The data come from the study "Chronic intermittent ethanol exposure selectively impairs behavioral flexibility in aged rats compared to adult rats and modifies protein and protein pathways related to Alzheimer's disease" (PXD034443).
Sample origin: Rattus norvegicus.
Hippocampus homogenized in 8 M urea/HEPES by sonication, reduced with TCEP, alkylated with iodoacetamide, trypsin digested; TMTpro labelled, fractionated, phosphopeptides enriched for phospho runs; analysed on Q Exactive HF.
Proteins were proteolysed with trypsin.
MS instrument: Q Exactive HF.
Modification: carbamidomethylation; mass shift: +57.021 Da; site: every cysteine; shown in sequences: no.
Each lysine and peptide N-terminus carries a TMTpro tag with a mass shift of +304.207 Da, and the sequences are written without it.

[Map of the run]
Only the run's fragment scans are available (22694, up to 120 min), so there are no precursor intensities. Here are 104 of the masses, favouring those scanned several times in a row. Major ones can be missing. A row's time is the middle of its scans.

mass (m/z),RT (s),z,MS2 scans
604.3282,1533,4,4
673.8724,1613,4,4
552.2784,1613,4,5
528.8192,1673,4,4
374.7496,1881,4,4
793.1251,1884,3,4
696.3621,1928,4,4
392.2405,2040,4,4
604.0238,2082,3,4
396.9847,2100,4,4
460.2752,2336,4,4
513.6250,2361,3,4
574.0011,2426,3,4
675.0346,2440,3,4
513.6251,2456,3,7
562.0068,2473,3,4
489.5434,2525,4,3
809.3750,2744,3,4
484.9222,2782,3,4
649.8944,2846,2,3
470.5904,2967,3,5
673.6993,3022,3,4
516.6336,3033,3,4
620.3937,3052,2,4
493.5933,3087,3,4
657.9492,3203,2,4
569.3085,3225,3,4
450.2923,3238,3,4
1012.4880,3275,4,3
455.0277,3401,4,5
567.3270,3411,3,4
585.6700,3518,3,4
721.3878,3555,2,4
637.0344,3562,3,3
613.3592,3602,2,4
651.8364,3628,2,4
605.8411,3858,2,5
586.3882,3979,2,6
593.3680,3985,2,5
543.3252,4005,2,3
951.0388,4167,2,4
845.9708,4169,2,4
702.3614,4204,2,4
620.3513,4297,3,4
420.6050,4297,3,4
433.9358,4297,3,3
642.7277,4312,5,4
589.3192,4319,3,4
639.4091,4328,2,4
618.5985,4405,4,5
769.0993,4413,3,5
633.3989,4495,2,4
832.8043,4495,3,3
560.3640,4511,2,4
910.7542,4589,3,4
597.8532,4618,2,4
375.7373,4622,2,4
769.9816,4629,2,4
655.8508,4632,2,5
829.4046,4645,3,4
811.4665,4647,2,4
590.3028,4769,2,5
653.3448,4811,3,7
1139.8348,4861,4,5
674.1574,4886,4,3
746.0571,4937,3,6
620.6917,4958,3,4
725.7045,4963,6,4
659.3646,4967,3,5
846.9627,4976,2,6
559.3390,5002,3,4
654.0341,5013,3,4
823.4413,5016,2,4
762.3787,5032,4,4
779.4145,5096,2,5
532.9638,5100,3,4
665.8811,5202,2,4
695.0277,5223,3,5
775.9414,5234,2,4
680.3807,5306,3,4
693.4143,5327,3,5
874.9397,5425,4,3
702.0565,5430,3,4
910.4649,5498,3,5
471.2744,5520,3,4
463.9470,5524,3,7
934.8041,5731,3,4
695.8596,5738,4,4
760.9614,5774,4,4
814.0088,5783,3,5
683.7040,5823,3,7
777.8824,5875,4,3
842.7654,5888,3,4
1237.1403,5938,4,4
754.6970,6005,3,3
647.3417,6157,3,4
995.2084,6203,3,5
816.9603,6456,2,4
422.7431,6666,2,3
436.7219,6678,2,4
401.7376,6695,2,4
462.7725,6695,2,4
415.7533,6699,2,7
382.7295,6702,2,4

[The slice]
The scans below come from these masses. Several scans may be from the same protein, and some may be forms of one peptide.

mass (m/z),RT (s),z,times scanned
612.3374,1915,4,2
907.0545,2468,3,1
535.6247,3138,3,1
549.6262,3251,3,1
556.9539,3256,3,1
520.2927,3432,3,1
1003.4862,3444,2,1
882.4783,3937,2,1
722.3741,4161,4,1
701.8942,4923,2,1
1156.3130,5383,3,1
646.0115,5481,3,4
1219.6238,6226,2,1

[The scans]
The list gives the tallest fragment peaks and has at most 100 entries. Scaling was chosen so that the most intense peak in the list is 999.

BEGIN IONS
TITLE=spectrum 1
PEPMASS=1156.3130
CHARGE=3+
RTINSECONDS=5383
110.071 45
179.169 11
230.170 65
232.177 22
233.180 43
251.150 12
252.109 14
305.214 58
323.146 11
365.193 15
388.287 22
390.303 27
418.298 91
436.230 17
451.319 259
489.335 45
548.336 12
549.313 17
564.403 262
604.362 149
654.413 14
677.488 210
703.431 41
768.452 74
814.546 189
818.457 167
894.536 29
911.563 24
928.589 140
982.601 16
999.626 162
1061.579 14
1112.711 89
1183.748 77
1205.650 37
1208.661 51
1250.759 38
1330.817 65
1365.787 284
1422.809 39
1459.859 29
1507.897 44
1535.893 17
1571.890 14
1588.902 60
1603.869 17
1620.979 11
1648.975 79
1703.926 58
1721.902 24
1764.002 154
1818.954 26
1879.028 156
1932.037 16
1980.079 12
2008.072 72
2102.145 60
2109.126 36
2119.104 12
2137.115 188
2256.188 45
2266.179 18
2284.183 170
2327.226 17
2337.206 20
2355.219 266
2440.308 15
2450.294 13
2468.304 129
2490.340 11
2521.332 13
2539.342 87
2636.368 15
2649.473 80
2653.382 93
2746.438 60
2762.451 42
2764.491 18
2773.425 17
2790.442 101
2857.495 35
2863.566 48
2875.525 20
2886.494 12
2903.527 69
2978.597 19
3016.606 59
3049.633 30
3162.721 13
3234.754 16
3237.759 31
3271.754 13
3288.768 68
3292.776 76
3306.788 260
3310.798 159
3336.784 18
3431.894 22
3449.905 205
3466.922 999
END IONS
Candidates:
  LADVDKDGLLDDEEFALANHLIK | 99%
Peak assignments: 110.07 imm. H | 251.15 HL internal | 252.11 NH internal | 305.21 tag ion | 323.15 ANH internal | 365.19 NHL internal | 390.30 a(1) | 418.30 b(1) | 436.23 LANH internal | 451.32 y(1) | 489.34 b(2) | 548.34 DK internal | 564.40 y(2) | 604.36 b(3) | 677.49 y(3) | 703.43 b(4) | 768.45 b(9) 2+ | 814.55 y(4) | 818.46 b(5) | 911.56 y(5)-NH3 | 928.59 y(5) | 982.60 y(6)-NH3 | 999.63 y(6) | 1112.71 y(7) | 1183.75 y(8) | 1250.76 b(6) | 1330.82 y(9) | 1365.79 b(7) | 1422.81 b(8) | 1459.86 y(10) | 1507.90 a(9) | 1535.89 b(9) | 1588.90 y(11) | 1620.98 a(10) | 1648.98 b(10) | 1703.93 y(12) | 1764.00 b(11) | 1818.95 y(13) | 1879.03 b(12) | 1932.04 y(14) | 1980.08 a(13) | 2008.07 b(13) | 2102.15 y(16) | 2109.13 a(14) | 2119.10 b(14)-H2O | 2137.12 b(14) | 2256.19 a(15) | 2266.18 b(15)-H2O | 2284.18 b(15) | 2327.23 a(16) | 2337.21 b(16)-H2O | 2355.22 b(16) | 2440.31 a(17) | 2450.29 b(17)-H2O | 2468.30 b(17) | 2521.33 b(18)-H2O | 2539.34 b(18) | 2636.37 b(19)-NH3 | 2649.47 y(18) | 2653.38 b(19) | 2762.45 a(20) | 2764.49 y(19) | 2773.43 b(20)-NH3 | 2790.44 b(20) | 2863.57 y(20) | 2875.53 a(21) | 2886.49 b(21)-NH3 | 2903.53 b(21) | 2978.60 y(21) | 3016.61 b(22) | 3049.63 y(22) | 3466.92 parent

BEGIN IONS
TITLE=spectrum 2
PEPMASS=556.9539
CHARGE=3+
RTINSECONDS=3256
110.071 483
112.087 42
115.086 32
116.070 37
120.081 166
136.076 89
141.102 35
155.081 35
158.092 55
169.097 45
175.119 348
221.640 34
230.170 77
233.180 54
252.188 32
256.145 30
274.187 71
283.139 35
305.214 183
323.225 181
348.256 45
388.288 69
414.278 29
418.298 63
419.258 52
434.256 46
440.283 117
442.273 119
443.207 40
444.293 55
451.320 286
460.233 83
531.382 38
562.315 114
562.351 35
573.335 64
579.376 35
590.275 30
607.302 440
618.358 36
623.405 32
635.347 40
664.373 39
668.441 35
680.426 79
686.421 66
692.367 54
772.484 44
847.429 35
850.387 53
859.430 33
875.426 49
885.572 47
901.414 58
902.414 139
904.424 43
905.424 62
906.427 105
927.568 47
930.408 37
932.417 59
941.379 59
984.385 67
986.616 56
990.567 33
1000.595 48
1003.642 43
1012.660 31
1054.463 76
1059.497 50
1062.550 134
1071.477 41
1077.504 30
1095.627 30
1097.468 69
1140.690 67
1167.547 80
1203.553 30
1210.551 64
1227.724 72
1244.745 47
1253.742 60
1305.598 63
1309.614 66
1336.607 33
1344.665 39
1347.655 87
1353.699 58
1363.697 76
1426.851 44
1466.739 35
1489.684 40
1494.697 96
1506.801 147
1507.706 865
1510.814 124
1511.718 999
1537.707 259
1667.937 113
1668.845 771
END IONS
Candidates:
  HLIEQDFPGMR with a sodium ion in place of a proton (+21.982 Da) (unlocalised) | 90%
Peak assignments: 110.07 imm. H | 112.09 imm. R-NH3 | 120.08 imm. F | 158.09 y(1)-NH3 | 175.12 y(1) | 221.64 b(1) 2+ | 305.21 tag ion | 414.28 a(1) | 442.27 b(1) | 443.21 y(4)-NH3 | 460.23 y(4) | 590.28 y(5)-NH3 | 607.30 y(5) | 668.44 b(3) | 850.39 y(7) | 984.39 y(8)-NH3 | 1062.55 b(6) | 1097.47 y(9)-NH3 | 1210.55 y(10)-NH3 | 1363.70 b(9) | 1668.85 parent

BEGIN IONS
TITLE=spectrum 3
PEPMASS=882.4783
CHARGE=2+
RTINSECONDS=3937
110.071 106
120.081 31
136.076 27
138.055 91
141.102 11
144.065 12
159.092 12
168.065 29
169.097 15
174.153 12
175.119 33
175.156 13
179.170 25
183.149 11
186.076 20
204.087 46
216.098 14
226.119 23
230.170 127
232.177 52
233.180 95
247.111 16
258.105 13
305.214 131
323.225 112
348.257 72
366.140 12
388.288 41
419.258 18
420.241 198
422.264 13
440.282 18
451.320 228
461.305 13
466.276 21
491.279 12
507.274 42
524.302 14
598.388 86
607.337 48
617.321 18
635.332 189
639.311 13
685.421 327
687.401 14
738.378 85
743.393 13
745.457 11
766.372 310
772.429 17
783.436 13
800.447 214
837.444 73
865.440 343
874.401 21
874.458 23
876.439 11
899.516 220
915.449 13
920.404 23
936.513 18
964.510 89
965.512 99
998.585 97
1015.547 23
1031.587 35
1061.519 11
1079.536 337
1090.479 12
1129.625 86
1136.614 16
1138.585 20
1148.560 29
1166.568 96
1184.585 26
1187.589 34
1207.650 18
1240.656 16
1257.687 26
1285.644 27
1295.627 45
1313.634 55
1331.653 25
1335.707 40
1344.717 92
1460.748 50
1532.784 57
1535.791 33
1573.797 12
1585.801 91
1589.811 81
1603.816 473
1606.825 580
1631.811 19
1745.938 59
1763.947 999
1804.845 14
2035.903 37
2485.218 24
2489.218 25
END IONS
Candidates:
  DSQMVVDSFK | 99%
Peak assignments: 120.08 imm. F | 216.10 SQ internal | 305.21 tag ion | 420.24 b(1) | 451.32 y(1) | 491.28 y(6)-NH3 2+ | 507.27 b(2) | 598.39 y(2) | 607.34 a(3) | 617.32 b(3)-H2O | 635.33 b(3) | 685.42 y(3) | 738.38 a(4) | 766.37 b(4) | 800.45 y(4) | 837.44 a(5) | 865.44 b(5) | 899.52 y(5) | 936.51 a(6) | 964.51 b(6) | 965.51 b(6) iso1 | 998.59 y(6) | 1061.52 b(7)-H2O | 1079.54 b(7) | 1129.63 y(7) | 1148.56 b(8)-H2O | 1166.57 b(8) | 1240.66 y(8)-NH3 | 1257.69 y(8) | 1285.64 a(9) | 1295.63 b(9)-H2O | 1313.63 b(9) | 1344.72 y(9) | 1763.95 parent

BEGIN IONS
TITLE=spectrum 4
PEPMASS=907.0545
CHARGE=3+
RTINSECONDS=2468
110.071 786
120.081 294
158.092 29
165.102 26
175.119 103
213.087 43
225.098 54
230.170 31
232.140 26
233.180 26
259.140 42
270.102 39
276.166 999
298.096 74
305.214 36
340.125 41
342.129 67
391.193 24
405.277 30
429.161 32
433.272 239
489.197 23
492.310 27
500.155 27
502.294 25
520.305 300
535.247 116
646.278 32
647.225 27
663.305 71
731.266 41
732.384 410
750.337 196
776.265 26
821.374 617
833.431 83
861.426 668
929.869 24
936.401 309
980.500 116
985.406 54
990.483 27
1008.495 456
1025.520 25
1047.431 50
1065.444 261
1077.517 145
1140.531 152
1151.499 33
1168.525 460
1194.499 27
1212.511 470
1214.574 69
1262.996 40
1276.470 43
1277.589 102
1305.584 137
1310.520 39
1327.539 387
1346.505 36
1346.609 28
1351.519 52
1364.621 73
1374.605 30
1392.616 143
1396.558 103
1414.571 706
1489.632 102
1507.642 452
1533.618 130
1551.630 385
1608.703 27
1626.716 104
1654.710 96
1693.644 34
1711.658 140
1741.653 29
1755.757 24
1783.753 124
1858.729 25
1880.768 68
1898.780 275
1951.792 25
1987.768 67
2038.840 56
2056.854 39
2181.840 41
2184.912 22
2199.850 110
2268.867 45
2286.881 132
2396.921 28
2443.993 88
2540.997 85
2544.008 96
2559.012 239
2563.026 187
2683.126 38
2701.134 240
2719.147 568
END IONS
Candidates:
  QSPDEFCHSDFEDASQGSDTR | 99%
Peak assignments: 110.07 imm. H | 120.08 imm. F | 158.09 y(1)-NH3 | 175.12 y(1) | 213.09 PD internal | 225.10 HS internal | 259.14 y(2)-NH3 | 270.10 CH-CO internal | 276.17 y(2) | 298.10 CH internal | 305.21 tag ion | 340.13 HSD internal | 342.13 PDE internal | 391.19 y(3) | 405.28 a(1) | 429.16 SPDE internal | 433.27 b(1) | 489.20 PDEF internal | 492.31 a(2) | 500.16 CHSD internal | 502.29 b(2)-H2O | 520.31 b(2) | 535.25 y(5) | 646.28 y(6)-NH3 | 663.31 y(6) | 732.38 b(4) | 750.34 y(7) | 821.37 y(8) | 833.43 a(5) | 861.43 b(5) | 929.87 y(16) 2+ | 936.40 y(9) | 980.50 a(6) | 985.41 b(14) 2+ | 990.48 b(6)-H2O | 1008.50 b(6) | 1047.43 y(10)-H2O | 1065.44 y(10) | 1140.53 a(7) | 1151.50 b(7)-NH3 | 1168.53 b(7) | 1194.50 y(11)-H2O | 1212.51 y(11) | 1277.59 a(8) | 1305.58 b(8) | 1310.52 y(12)-NH3 | 1327.54 y(12) | 1364.62 a(9) | 1374.61 b(9)-H2O | 1392.62 b(9) | 1396.56 y(13)-H2O | 1414.57 y(13) | 1489.63 b(10)-H2O | 1507.64 b(10) | 1533.62 y(14)-H2O | 1551.63 y(14) | 1626.72 a(11) | 1654.71 b(11) | 1693.64 y(15)-H2O | 1711.66 y(15) | 1755.76 a(12) | 1783.75 b(12) | 1858.73 y(16) | 1880.77 b(13)-H2O | 1898.78 b(13) | 1951.79 b(14)-H2O | 1987.77 y(17) | 2038.84 b(15)-H2O | 2056.85 b(15) | 2181.84 y(19)-H2O | 2184.91 b(16) | 2199.85 y(19) | 2268.87 y(20)-H2O | 2286.88 y(20) | 2443.99 b(19) | 2719.15 parent

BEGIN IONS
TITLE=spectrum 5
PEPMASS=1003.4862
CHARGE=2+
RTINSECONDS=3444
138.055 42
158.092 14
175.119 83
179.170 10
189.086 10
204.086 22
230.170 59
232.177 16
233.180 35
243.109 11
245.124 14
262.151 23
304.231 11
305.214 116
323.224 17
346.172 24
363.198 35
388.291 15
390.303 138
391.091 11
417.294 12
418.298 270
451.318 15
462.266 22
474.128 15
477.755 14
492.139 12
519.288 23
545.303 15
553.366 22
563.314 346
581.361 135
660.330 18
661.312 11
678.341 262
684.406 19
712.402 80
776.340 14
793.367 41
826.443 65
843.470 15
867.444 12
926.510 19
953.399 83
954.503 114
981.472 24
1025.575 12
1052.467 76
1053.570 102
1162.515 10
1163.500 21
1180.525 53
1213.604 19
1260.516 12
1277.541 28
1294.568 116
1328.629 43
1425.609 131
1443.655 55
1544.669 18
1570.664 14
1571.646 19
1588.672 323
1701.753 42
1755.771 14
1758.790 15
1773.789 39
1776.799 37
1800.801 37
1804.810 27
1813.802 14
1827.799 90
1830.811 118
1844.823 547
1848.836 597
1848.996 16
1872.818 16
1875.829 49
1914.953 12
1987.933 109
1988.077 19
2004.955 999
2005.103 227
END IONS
Candidates:
  IYMNQVCDDTVTSR | 99%
Peak assignments: 158.09 y(1)-NH3 | 175.12 y(1) | 189.09 TS internal | 243.11 NQ internal | 245.12 y(2)-NH3 | 262.15 y(2) | 305.21 tag ion | 346.17 y(3)-NH3 | 363.20 y(3) | 390.30 a(1) | 391.09 CDD internal | 418.30 b(1) | 462.27 y(4) | 492.14 CDDT internal | 545.30 y(5)-H2O | 553.37 a(2) | 563.31 y(5) | 581.36 b(2) | 660.33 y(6)-H2O | 661.31 y(6)-NH3 | 678.34 y(6) | 684.41 a(3) | 712.40 b(3) | 776.34 y(7)-NH3 | 793.37 y(7) | 826.44 b(4) | 926.51 a(5) | 953.40 y(8) | 954.50 b(5) | 1025.58 a(6) | 1052.47 y(9) | 1053.57 b(6) | 1162.52 y(10)-H2O | 1163.50 y(10)-NH3 | 1180.53 y(10) | 1213.60 b(7) | 1277.54 y(11)-NH3 | 1294.57 y(11) | 1328.63 b(8) | 1425.61 y(12) | 1443.66 b(9) | 1570.66 y(13)-H2O | 1571.65 y(13)-NH3 | 1588.67 y(13)

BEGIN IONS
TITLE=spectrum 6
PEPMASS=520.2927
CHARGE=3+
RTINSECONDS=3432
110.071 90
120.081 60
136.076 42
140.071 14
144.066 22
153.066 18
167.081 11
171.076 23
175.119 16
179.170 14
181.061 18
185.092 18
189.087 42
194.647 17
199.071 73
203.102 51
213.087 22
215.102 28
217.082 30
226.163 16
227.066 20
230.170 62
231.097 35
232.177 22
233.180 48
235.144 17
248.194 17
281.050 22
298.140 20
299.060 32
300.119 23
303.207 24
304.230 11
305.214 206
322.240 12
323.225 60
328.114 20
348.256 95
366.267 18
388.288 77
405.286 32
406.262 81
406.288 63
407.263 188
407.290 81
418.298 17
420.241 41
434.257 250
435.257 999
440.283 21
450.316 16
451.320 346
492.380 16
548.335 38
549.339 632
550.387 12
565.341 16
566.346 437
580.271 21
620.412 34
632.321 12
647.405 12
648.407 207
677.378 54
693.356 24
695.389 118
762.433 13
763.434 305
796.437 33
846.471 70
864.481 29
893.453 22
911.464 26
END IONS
Candidates:
  MLVDTEDK | 99%
Peak assignments: 189.09 DT-CO internal | 199.07 DT-H2O internal | 203.10 TE-CO internal | 213.09 TE-H2O internal | 215.10 VD internal | 217.08 DT internal | 226.16 y(1) 2+ | 231.10 TE internal | 305.21 tag ion | 451.32 y(1) | 548.34 y(2)-H2O | 549.34 b(2) | 566.35 y(2) | 620.41 a(3) | 648.41 b(3) | 677.38 y(3)-H2O | 695.39 y(3) | 763.43 b(4) | 796.44 y(4) | 846.47 b(5)-H2O | 864.48 b(5) | 893.45 y(5)-H2O | 911.46 y(5)

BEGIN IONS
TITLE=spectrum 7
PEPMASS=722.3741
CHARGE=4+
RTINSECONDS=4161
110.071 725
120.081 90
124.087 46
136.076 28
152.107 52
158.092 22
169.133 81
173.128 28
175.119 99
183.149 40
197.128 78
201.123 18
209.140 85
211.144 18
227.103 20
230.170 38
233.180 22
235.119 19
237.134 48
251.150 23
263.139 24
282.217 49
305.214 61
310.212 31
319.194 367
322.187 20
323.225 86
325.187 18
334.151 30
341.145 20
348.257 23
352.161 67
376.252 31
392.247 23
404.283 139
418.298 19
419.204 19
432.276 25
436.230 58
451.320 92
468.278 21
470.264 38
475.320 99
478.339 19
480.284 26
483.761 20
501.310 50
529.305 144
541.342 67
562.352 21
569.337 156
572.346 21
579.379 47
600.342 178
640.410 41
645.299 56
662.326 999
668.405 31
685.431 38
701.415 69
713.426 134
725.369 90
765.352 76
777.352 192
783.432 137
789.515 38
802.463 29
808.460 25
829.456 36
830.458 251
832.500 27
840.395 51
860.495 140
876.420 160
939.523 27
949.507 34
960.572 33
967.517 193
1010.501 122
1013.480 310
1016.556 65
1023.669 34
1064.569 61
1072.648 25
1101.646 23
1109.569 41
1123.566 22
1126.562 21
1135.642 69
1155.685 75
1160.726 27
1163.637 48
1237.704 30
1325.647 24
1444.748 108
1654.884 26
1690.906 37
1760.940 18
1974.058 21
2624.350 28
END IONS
Candidates:
  SHAIFVITVECSEVGLDGENHIR | 99%
Peak assignments: 110.07 imm. H | 120.08 imm. F | 158.09 y(1)-NH3 | 175.12 y(1) | 305.21 tag ion | 322.19 HAI internal | 392.25 b(1) | 480.28 b(6) 2+ | 501.31 a(2) | 529.31 b(2) | 572.35 a(3) | 600.34 b(3) | 685.43 a(4) | 713.43 b(4) | 725.37 y(6) | 832.50 a(5) | 840.40 y(7) | 860.50 b(5) | 1010.50 y(9) | 1072.65 b(7) | 1109.57 y(10) | 1155.69 b(8)-H2O | 1325.65 y(12)

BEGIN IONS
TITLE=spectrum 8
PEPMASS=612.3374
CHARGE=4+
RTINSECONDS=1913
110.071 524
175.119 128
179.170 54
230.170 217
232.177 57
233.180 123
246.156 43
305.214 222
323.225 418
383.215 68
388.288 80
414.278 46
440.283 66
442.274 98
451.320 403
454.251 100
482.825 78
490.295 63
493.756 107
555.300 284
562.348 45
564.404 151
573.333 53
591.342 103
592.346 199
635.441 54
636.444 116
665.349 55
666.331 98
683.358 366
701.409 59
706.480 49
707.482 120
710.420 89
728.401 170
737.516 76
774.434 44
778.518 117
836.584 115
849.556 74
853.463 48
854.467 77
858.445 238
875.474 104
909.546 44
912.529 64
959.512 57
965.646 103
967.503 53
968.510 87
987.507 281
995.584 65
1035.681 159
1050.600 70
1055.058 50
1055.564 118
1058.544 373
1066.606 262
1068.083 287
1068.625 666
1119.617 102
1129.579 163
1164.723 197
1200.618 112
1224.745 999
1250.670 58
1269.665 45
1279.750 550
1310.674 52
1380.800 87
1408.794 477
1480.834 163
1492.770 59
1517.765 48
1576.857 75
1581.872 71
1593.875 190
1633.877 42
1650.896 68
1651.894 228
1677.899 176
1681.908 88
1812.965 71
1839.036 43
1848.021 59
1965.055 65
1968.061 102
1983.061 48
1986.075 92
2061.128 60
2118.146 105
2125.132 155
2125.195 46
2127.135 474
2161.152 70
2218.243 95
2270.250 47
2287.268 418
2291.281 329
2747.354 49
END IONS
Candidates:
  KVQAEDEANGLQTAHAR | 99%
Peak assignments: 110.07 imm. H | 175.12 y(1) | 246.16 y(2) | 305.21 tag ion | 383.22 y(3) | 454.25 y(4) | 482.83 b(3) 2+ | 555.30 y(5) | 665.35 y(6)-H2O | 666.33 y(6)-NH3 | 683.36 y(6) | 737.52 b(1) | 836.58 b(2) | 853.46 y(8) | 967.50 y(9) | 1035.68 b(4) | 1164.72 b(5) | 1279.75 b(6) | 1380.80 a(7) | 1408.79 b(7) | 1576.86 b(9)-NH3 | 1593.88 b(9) | 1633.88 b(10)-NH3 | 1650.90 b(10)
Probably mixed in: NATHEQAAAALK (3+), giving 451.32 y(1) | 490.30 b(2) | 564.40 y(2) | 591.34 b(3) | 635.44 y(3) | 706.48 y(4) | 728.40 b(4)

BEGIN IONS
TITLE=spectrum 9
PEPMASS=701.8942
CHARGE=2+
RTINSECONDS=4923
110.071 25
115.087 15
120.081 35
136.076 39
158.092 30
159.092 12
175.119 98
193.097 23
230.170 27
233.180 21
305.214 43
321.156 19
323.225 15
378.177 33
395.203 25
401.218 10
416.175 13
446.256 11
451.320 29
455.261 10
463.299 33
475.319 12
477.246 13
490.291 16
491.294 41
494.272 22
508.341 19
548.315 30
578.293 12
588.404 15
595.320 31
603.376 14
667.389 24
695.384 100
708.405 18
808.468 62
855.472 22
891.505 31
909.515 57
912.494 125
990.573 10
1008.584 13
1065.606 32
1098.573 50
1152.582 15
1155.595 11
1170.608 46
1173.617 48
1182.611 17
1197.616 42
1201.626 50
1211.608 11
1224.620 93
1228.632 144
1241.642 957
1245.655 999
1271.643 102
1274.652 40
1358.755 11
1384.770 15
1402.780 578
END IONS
Candidates:
  WGFITVGYR | 99%
Peak assignments: 120.08 imm. F | 136.08 imm. Y | 158.09 y(1)-NH3 | 159.09 imm. W | 175.12 y(1) | 305.21 tag ion | 321.16 y(2)-NH3 | 378.18 y(3)-NH3 | 395.20 y(3) | 463.30 a(1) | 477.25 y(4)-NH3 | 491.29 b(1) | 494.27 y(4) | 548.32 b(2) | 578.29 y(5)-NH3 | 595.32 y(5) | 667.39 a(3) | 695.38 b(3) | 708.41 y(6) | 808.47 b(4) | 855.47 y(7) | 891.51 b(5)-H2O | 909.52 b(5) | 912.49 y(8) | 990.57 b(6)-H2O | 1008.58 b(6) | 1065.61 b(7) | 1402.78 parent

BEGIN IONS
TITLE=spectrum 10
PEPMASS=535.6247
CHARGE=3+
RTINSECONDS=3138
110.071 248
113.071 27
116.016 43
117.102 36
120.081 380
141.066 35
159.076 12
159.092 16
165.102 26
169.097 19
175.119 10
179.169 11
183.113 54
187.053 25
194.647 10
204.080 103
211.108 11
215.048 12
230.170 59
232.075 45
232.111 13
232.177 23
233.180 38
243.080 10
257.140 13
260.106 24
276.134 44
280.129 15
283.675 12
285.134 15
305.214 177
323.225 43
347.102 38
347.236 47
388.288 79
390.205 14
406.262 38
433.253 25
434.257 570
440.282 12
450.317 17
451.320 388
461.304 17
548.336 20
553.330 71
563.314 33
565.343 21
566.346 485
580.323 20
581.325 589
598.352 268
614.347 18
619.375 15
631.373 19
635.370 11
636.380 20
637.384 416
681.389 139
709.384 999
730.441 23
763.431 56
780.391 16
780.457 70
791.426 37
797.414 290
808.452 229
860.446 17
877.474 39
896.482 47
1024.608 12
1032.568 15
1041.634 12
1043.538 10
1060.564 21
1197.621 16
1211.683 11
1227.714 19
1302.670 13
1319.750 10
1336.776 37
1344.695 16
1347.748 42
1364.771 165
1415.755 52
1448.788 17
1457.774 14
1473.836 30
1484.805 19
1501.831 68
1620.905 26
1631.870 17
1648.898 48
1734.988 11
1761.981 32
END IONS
Candidates:
  EFQVCADK | 99%
Peak assignments: 120.08 imm. F | 204.08 CA-CO internal | 232.08 CA internal | 232.11 VC-CO internal | 260.11 VC internal | 276.13 FQ internal | 283.68 y(2) 2+ | 305.21 tag ion | 347.10 CAD internal | 390.21 y(4)-H2O 2+ | 406.26 a(1) | 434.26 b(1) | 451.32 y(1) | 548.34 y(2)-H2O | 553.33 a(2) | 563.31 b(2)-H2O | 566.35 y(2) | 581.33 b(2) | 619.38 y(3)-H2O | 637.38 y(3) | 681.39 a(3) | 709.38 b(3) | 780.39 y(4)-NH3 | 780.46 a(4) | 791.43 b(4)-NH3 | 797.41 y(4) | 808.45 b(4) | 896.48 y(5)

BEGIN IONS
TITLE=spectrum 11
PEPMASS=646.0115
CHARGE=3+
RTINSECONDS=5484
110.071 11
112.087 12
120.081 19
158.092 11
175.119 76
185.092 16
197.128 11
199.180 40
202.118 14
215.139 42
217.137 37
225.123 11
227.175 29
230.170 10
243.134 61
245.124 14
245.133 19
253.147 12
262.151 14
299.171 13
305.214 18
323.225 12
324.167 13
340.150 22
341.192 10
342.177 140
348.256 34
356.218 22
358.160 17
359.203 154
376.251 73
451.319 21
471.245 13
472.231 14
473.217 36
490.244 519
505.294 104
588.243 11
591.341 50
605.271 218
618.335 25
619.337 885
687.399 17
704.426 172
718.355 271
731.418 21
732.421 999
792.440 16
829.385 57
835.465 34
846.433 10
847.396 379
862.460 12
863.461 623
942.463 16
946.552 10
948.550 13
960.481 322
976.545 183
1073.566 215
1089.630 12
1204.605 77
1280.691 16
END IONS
Candidates:
  AENIMLLELDMPSR | 99%
Peak assignments: 112.09 imm. R-NH3 | 158.09 y(1)-NH3 | 175.12 y(1) | 185.09 PS internal | 199.18 LL-CO internal | 215.14 LE-CO internal | 217.14 IM-CO internal | 225.12 LE-H2O internal | 227.18 LL internal | 243.13 LE internal | 245.12 y(2)-NH3 | 245.13 IM internal | 262.15 y(2) | 305.21 tag ion | 340.15 ELD-H2O internal | 341.19 y(3)-H2O | 342.18 y(3)-NH3 | 348.26 a(1) | 356.22 LLE internal | 358.16 ELD internal | 359.20 y(3) | 376.25 b(1) | 471.25 LELD internal | 472.23 y(4)-H2O | 473.22 y(4)-NH3 | 490.24 y(4) | 505.29 b(2) | 588.24 y(5)-NH3 | 591.34 a(3) | 605.27 y(5) | 619.34 b(3) | 704.43 a(4) | 718.36 y(6) | 732.42 b(4) | 829.39 y(7)-H2O | 835.47 a(5) | 846.43 b(5)-NH3 | 847.40 y(7) | 863.46 b(5) | 942.46 y(8)-H2O | 948.55 a(6) | 960.48 y(8) | 976.55 b(6) | 1073.57 y(9) | 1089.63 b(7) | 1204.61 y(10)

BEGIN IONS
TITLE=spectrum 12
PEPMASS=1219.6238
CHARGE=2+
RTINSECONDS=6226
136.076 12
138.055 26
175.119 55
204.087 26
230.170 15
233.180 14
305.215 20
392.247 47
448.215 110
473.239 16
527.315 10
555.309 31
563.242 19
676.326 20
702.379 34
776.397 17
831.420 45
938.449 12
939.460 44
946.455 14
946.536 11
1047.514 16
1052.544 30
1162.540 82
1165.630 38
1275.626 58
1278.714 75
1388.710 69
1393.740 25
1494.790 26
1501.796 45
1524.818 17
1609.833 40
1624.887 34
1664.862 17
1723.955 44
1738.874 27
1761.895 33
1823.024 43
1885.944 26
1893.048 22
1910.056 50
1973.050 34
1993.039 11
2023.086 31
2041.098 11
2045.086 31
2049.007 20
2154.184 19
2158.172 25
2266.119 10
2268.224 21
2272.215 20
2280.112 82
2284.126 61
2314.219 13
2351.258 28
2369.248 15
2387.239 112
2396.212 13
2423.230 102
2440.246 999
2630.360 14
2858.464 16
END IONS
Candidates:
  SYFENTDILIYVIDSADR | 90%
Peak assignments: 136.08 imm. Y | 175.12 y(1) | 305.22 tag ion | 392.25 b(1) | 448.22 y(4) | 527.32 a(2) | 555.31 b(2) | 563.24 y(5) | 676.33 y(6) | 702.38 b(3) | 831.42 b(4) | 938.45 y(8)

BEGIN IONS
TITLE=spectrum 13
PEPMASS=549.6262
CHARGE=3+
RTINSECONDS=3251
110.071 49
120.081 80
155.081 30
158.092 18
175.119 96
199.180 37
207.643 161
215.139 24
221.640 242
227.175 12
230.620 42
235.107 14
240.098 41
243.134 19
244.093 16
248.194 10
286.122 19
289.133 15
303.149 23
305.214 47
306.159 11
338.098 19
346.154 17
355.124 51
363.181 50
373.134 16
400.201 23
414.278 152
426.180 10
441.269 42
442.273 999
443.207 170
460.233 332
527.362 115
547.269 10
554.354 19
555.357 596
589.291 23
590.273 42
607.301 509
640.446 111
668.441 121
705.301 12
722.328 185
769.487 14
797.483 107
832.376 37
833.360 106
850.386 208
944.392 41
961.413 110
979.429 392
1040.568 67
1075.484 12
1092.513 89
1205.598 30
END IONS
Relative to scan 2, this peptide measures about 21.98 Da lighter. The peaks in common include scan 2's b(1), b(1) 2+, b(3), y(1), y(4), y(5) and y(7). Shifted by that mass: scan 2's b(6) to 1040.57.
Candidates:
  HLIEQDFPGMR | 99%
Peak assignments: 110.07 imm. H | 120.08 imm. F | 155.08 PG internal | 158.09 y(1)-NH3 | 175.12 y(1) | 199.18 LI-CO internal | 215.14 IE-CO internal | 221.64 b(1) 2+ | 227.18 LI internal | 230.62 y(4) 2+ | 243.13 IE internal | 244.09 QD internal | 286.12 PGM internal | 289.13 y(2)-NH3 | 305.21 tag ion | 306.16 y(2) | 346.15 y(3)-NH3 | 355.12 EQD-H2O internal | 363.18 y(3) | 373.13 EQD internal | 414.28 a(1) | 442.27 b(1) | 443.21 y(4)-NH3 | 460.23 y(4) | 527.36 a(2) | 555.36 b(2) | 590.27 y(5)-NH3 | 607.30 y(5) | 640.45 a(3) | 668.44 b(3) | 705.30 y(6)-NH3 | 722.33 y(6) | 769.49 a(4) | 797.48 b(4) | 832.38 y(7)-H2O | 833.36 y(7)-NH3 | 850.39 y(7) | 961.41 y(8)-H2O | 979.43 y(8) | 1040.57 b(6) | 1075.48 y(9)-NH3 | 1092.51 y(9) | 1205.60 y(10)

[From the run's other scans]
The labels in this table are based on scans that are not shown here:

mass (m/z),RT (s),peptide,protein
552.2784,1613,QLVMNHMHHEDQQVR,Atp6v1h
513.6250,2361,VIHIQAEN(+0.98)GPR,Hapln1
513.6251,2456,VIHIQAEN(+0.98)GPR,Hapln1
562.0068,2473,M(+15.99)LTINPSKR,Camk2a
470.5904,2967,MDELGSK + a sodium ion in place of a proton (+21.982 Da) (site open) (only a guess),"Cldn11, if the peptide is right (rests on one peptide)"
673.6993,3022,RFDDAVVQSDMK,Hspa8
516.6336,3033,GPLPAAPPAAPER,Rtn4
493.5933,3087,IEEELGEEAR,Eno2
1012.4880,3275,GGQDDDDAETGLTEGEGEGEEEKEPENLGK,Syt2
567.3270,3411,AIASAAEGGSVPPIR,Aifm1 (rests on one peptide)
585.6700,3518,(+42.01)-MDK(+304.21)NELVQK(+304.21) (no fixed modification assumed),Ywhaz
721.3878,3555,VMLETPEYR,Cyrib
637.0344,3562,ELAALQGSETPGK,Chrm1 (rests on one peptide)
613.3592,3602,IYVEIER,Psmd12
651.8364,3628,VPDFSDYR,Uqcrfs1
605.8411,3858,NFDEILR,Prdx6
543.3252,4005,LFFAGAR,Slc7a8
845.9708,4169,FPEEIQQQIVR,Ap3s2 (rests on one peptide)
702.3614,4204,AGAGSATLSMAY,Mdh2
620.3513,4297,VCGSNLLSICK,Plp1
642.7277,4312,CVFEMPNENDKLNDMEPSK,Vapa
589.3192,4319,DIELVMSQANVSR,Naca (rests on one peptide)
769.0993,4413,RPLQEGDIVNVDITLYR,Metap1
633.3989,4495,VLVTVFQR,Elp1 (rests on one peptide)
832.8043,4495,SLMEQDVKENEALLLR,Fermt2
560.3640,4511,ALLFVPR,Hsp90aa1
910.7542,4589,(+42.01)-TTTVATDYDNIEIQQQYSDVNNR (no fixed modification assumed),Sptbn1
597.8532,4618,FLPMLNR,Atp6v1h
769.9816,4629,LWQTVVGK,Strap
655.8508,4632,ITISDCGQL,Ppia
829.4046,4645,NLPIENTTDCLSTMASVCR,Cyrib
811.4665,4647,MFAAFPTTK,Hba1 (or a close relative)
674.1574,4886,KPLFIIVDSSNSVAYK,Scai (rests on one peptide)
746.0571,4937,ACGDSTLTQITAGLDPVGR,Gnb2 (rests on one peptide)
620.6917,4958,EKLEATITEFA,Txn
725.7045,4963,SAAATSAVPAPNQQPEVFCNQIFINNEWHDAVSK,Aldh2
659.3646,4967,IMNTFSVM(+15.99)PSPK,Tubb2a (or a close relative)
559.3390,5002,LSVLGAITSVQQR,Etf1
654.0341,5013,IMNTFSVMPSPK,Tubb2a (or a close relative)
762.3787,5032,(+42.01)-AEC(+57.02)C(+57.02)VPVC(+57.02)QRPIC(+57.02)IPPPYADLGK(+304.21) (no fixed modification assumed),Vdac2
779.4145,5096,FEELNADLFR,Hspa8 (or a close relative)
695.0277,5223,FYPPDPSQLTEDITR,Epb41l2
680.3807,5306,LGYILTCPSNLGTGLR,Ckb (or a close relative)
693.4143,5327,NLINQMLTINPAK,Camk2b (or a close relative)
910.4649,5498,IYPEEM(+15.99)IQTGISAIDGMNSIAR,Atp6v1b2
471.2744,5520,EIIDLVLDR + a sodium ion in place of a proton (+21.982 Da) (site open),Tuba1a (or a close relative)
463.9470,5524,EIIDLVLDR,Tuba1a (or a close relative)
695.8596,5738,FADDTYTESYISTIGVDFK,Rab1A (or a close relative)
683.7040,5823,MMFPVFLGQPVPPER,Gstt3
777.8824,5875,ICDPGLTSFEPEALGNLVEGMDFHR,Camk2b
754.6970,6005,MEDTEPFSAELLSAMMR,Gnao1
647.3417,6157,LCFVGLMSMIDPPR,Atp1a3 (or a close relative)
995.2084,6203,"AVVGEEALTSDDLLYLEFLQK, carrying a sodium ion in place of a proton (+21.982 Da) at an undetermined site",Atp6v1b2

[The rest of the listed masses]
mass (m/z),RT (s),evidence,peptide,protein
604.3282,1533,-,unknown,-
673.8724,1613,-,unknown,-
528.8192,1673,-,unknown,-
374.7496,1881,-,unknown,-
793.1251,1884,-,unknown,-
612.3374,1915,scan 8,KVQAEDEANGLQTAHAR,Clip1
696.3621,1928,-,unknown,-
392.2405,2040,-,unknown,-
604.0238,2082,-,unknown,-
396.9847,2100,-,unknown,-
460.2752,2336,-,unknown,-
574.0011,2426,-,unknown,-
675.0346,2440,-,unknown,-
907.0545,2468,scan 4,QSPDEFCHSDFEDASQGSDTR,Kctd16
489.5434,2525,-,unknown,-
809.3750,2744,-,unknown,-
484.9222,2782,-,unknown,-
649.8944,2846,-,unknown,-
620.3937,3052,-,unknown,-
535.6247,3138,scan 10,EFQVCADK,Armcx3
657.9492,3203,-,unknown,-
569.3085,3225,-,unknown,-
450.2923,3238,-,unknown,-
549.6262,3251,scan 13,HLIEQDFPGMR,Ehd1
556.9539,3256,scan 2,HLIEQDFPGMR with a sodium ion in place of a proton (+21.982 Da) (unlocalised),Ehd1
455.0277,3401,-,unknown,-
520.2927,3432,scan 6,MLVDTEDK,Clip1
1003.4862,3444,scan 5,IYMNQVCDDTVTSR,Armcx3
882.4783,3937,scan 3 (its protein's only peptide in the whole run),DSQMVVDSFK,Fnbp1l (rests on one peptide)
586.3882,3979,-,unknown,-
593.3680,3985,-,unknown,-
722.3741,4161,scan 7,SHAIFVITVECSEVGLDGENHIR,Kif3b
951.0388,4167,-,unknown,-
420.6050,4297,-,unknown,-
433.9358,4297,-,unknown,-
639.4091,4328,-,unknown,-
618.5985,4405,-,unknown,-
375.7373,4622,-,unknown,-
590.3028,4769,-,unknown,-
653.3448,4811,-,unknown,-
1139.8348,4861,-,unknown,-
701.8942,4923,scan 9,WGFITVGYR,Kctd16
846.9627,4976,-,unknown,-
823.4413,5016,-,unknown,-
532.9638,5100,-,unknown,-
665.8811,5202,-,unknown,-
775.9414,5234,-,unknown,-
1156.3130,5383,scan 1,LADVDKDGLLDDEEFALANHLIK,Ehd1
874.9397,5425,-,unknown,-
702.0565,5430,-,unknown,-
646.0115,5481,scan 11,AENIMLLELDMPSR,Kif3b
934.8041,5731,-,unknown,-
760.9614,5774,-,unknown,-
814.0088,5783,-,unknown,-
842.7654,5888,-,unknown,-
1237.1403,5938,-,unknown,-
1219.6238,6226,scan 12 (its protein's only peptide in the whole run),SYFENTDILIYVIDSADR,Arl3 (rests on one peptide)
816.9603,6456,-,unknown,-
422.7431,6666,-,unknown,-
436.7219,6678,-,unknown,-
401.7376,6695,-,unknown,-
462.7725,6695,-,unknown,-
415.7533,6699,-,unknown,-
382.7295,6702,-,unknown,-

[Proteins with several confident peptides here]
- Scans 1, 2 and 13: 2 peptides of EH domain-containing protein 1 (Ehd1, Q641Z6). These scans cover residues 77-87 and 487-509 of its 534 residues.
- Scans 4 and 9: 2 peptides of Potassium channel tetramerization domain containing 16 (Kctd16, A0ABK0M5I7). These scans cover residues 129-149 and 163-171 of its 427 residues.
- Scans 5 and 10: 2 peptides of Armadillo repeat-containing X-linked protein 3 (Armcx3, Q5XID7). These scans cover residues 202-215 and 339-346 of its 379 residues.
- Scans 6 and 8: 2 peptides of CAP-Gly domain-containing linker protein 1 (Clip1, Q9JK25). These scans cover residues 127-143 and 923-930 of its 1320 residues.
- Scans 7 and 11: 2 peptides of Kinesin-like protein (Kif3b, A0ABK0LAF7). These scans cover residues 215-237 and 657-670 of its 747 residues.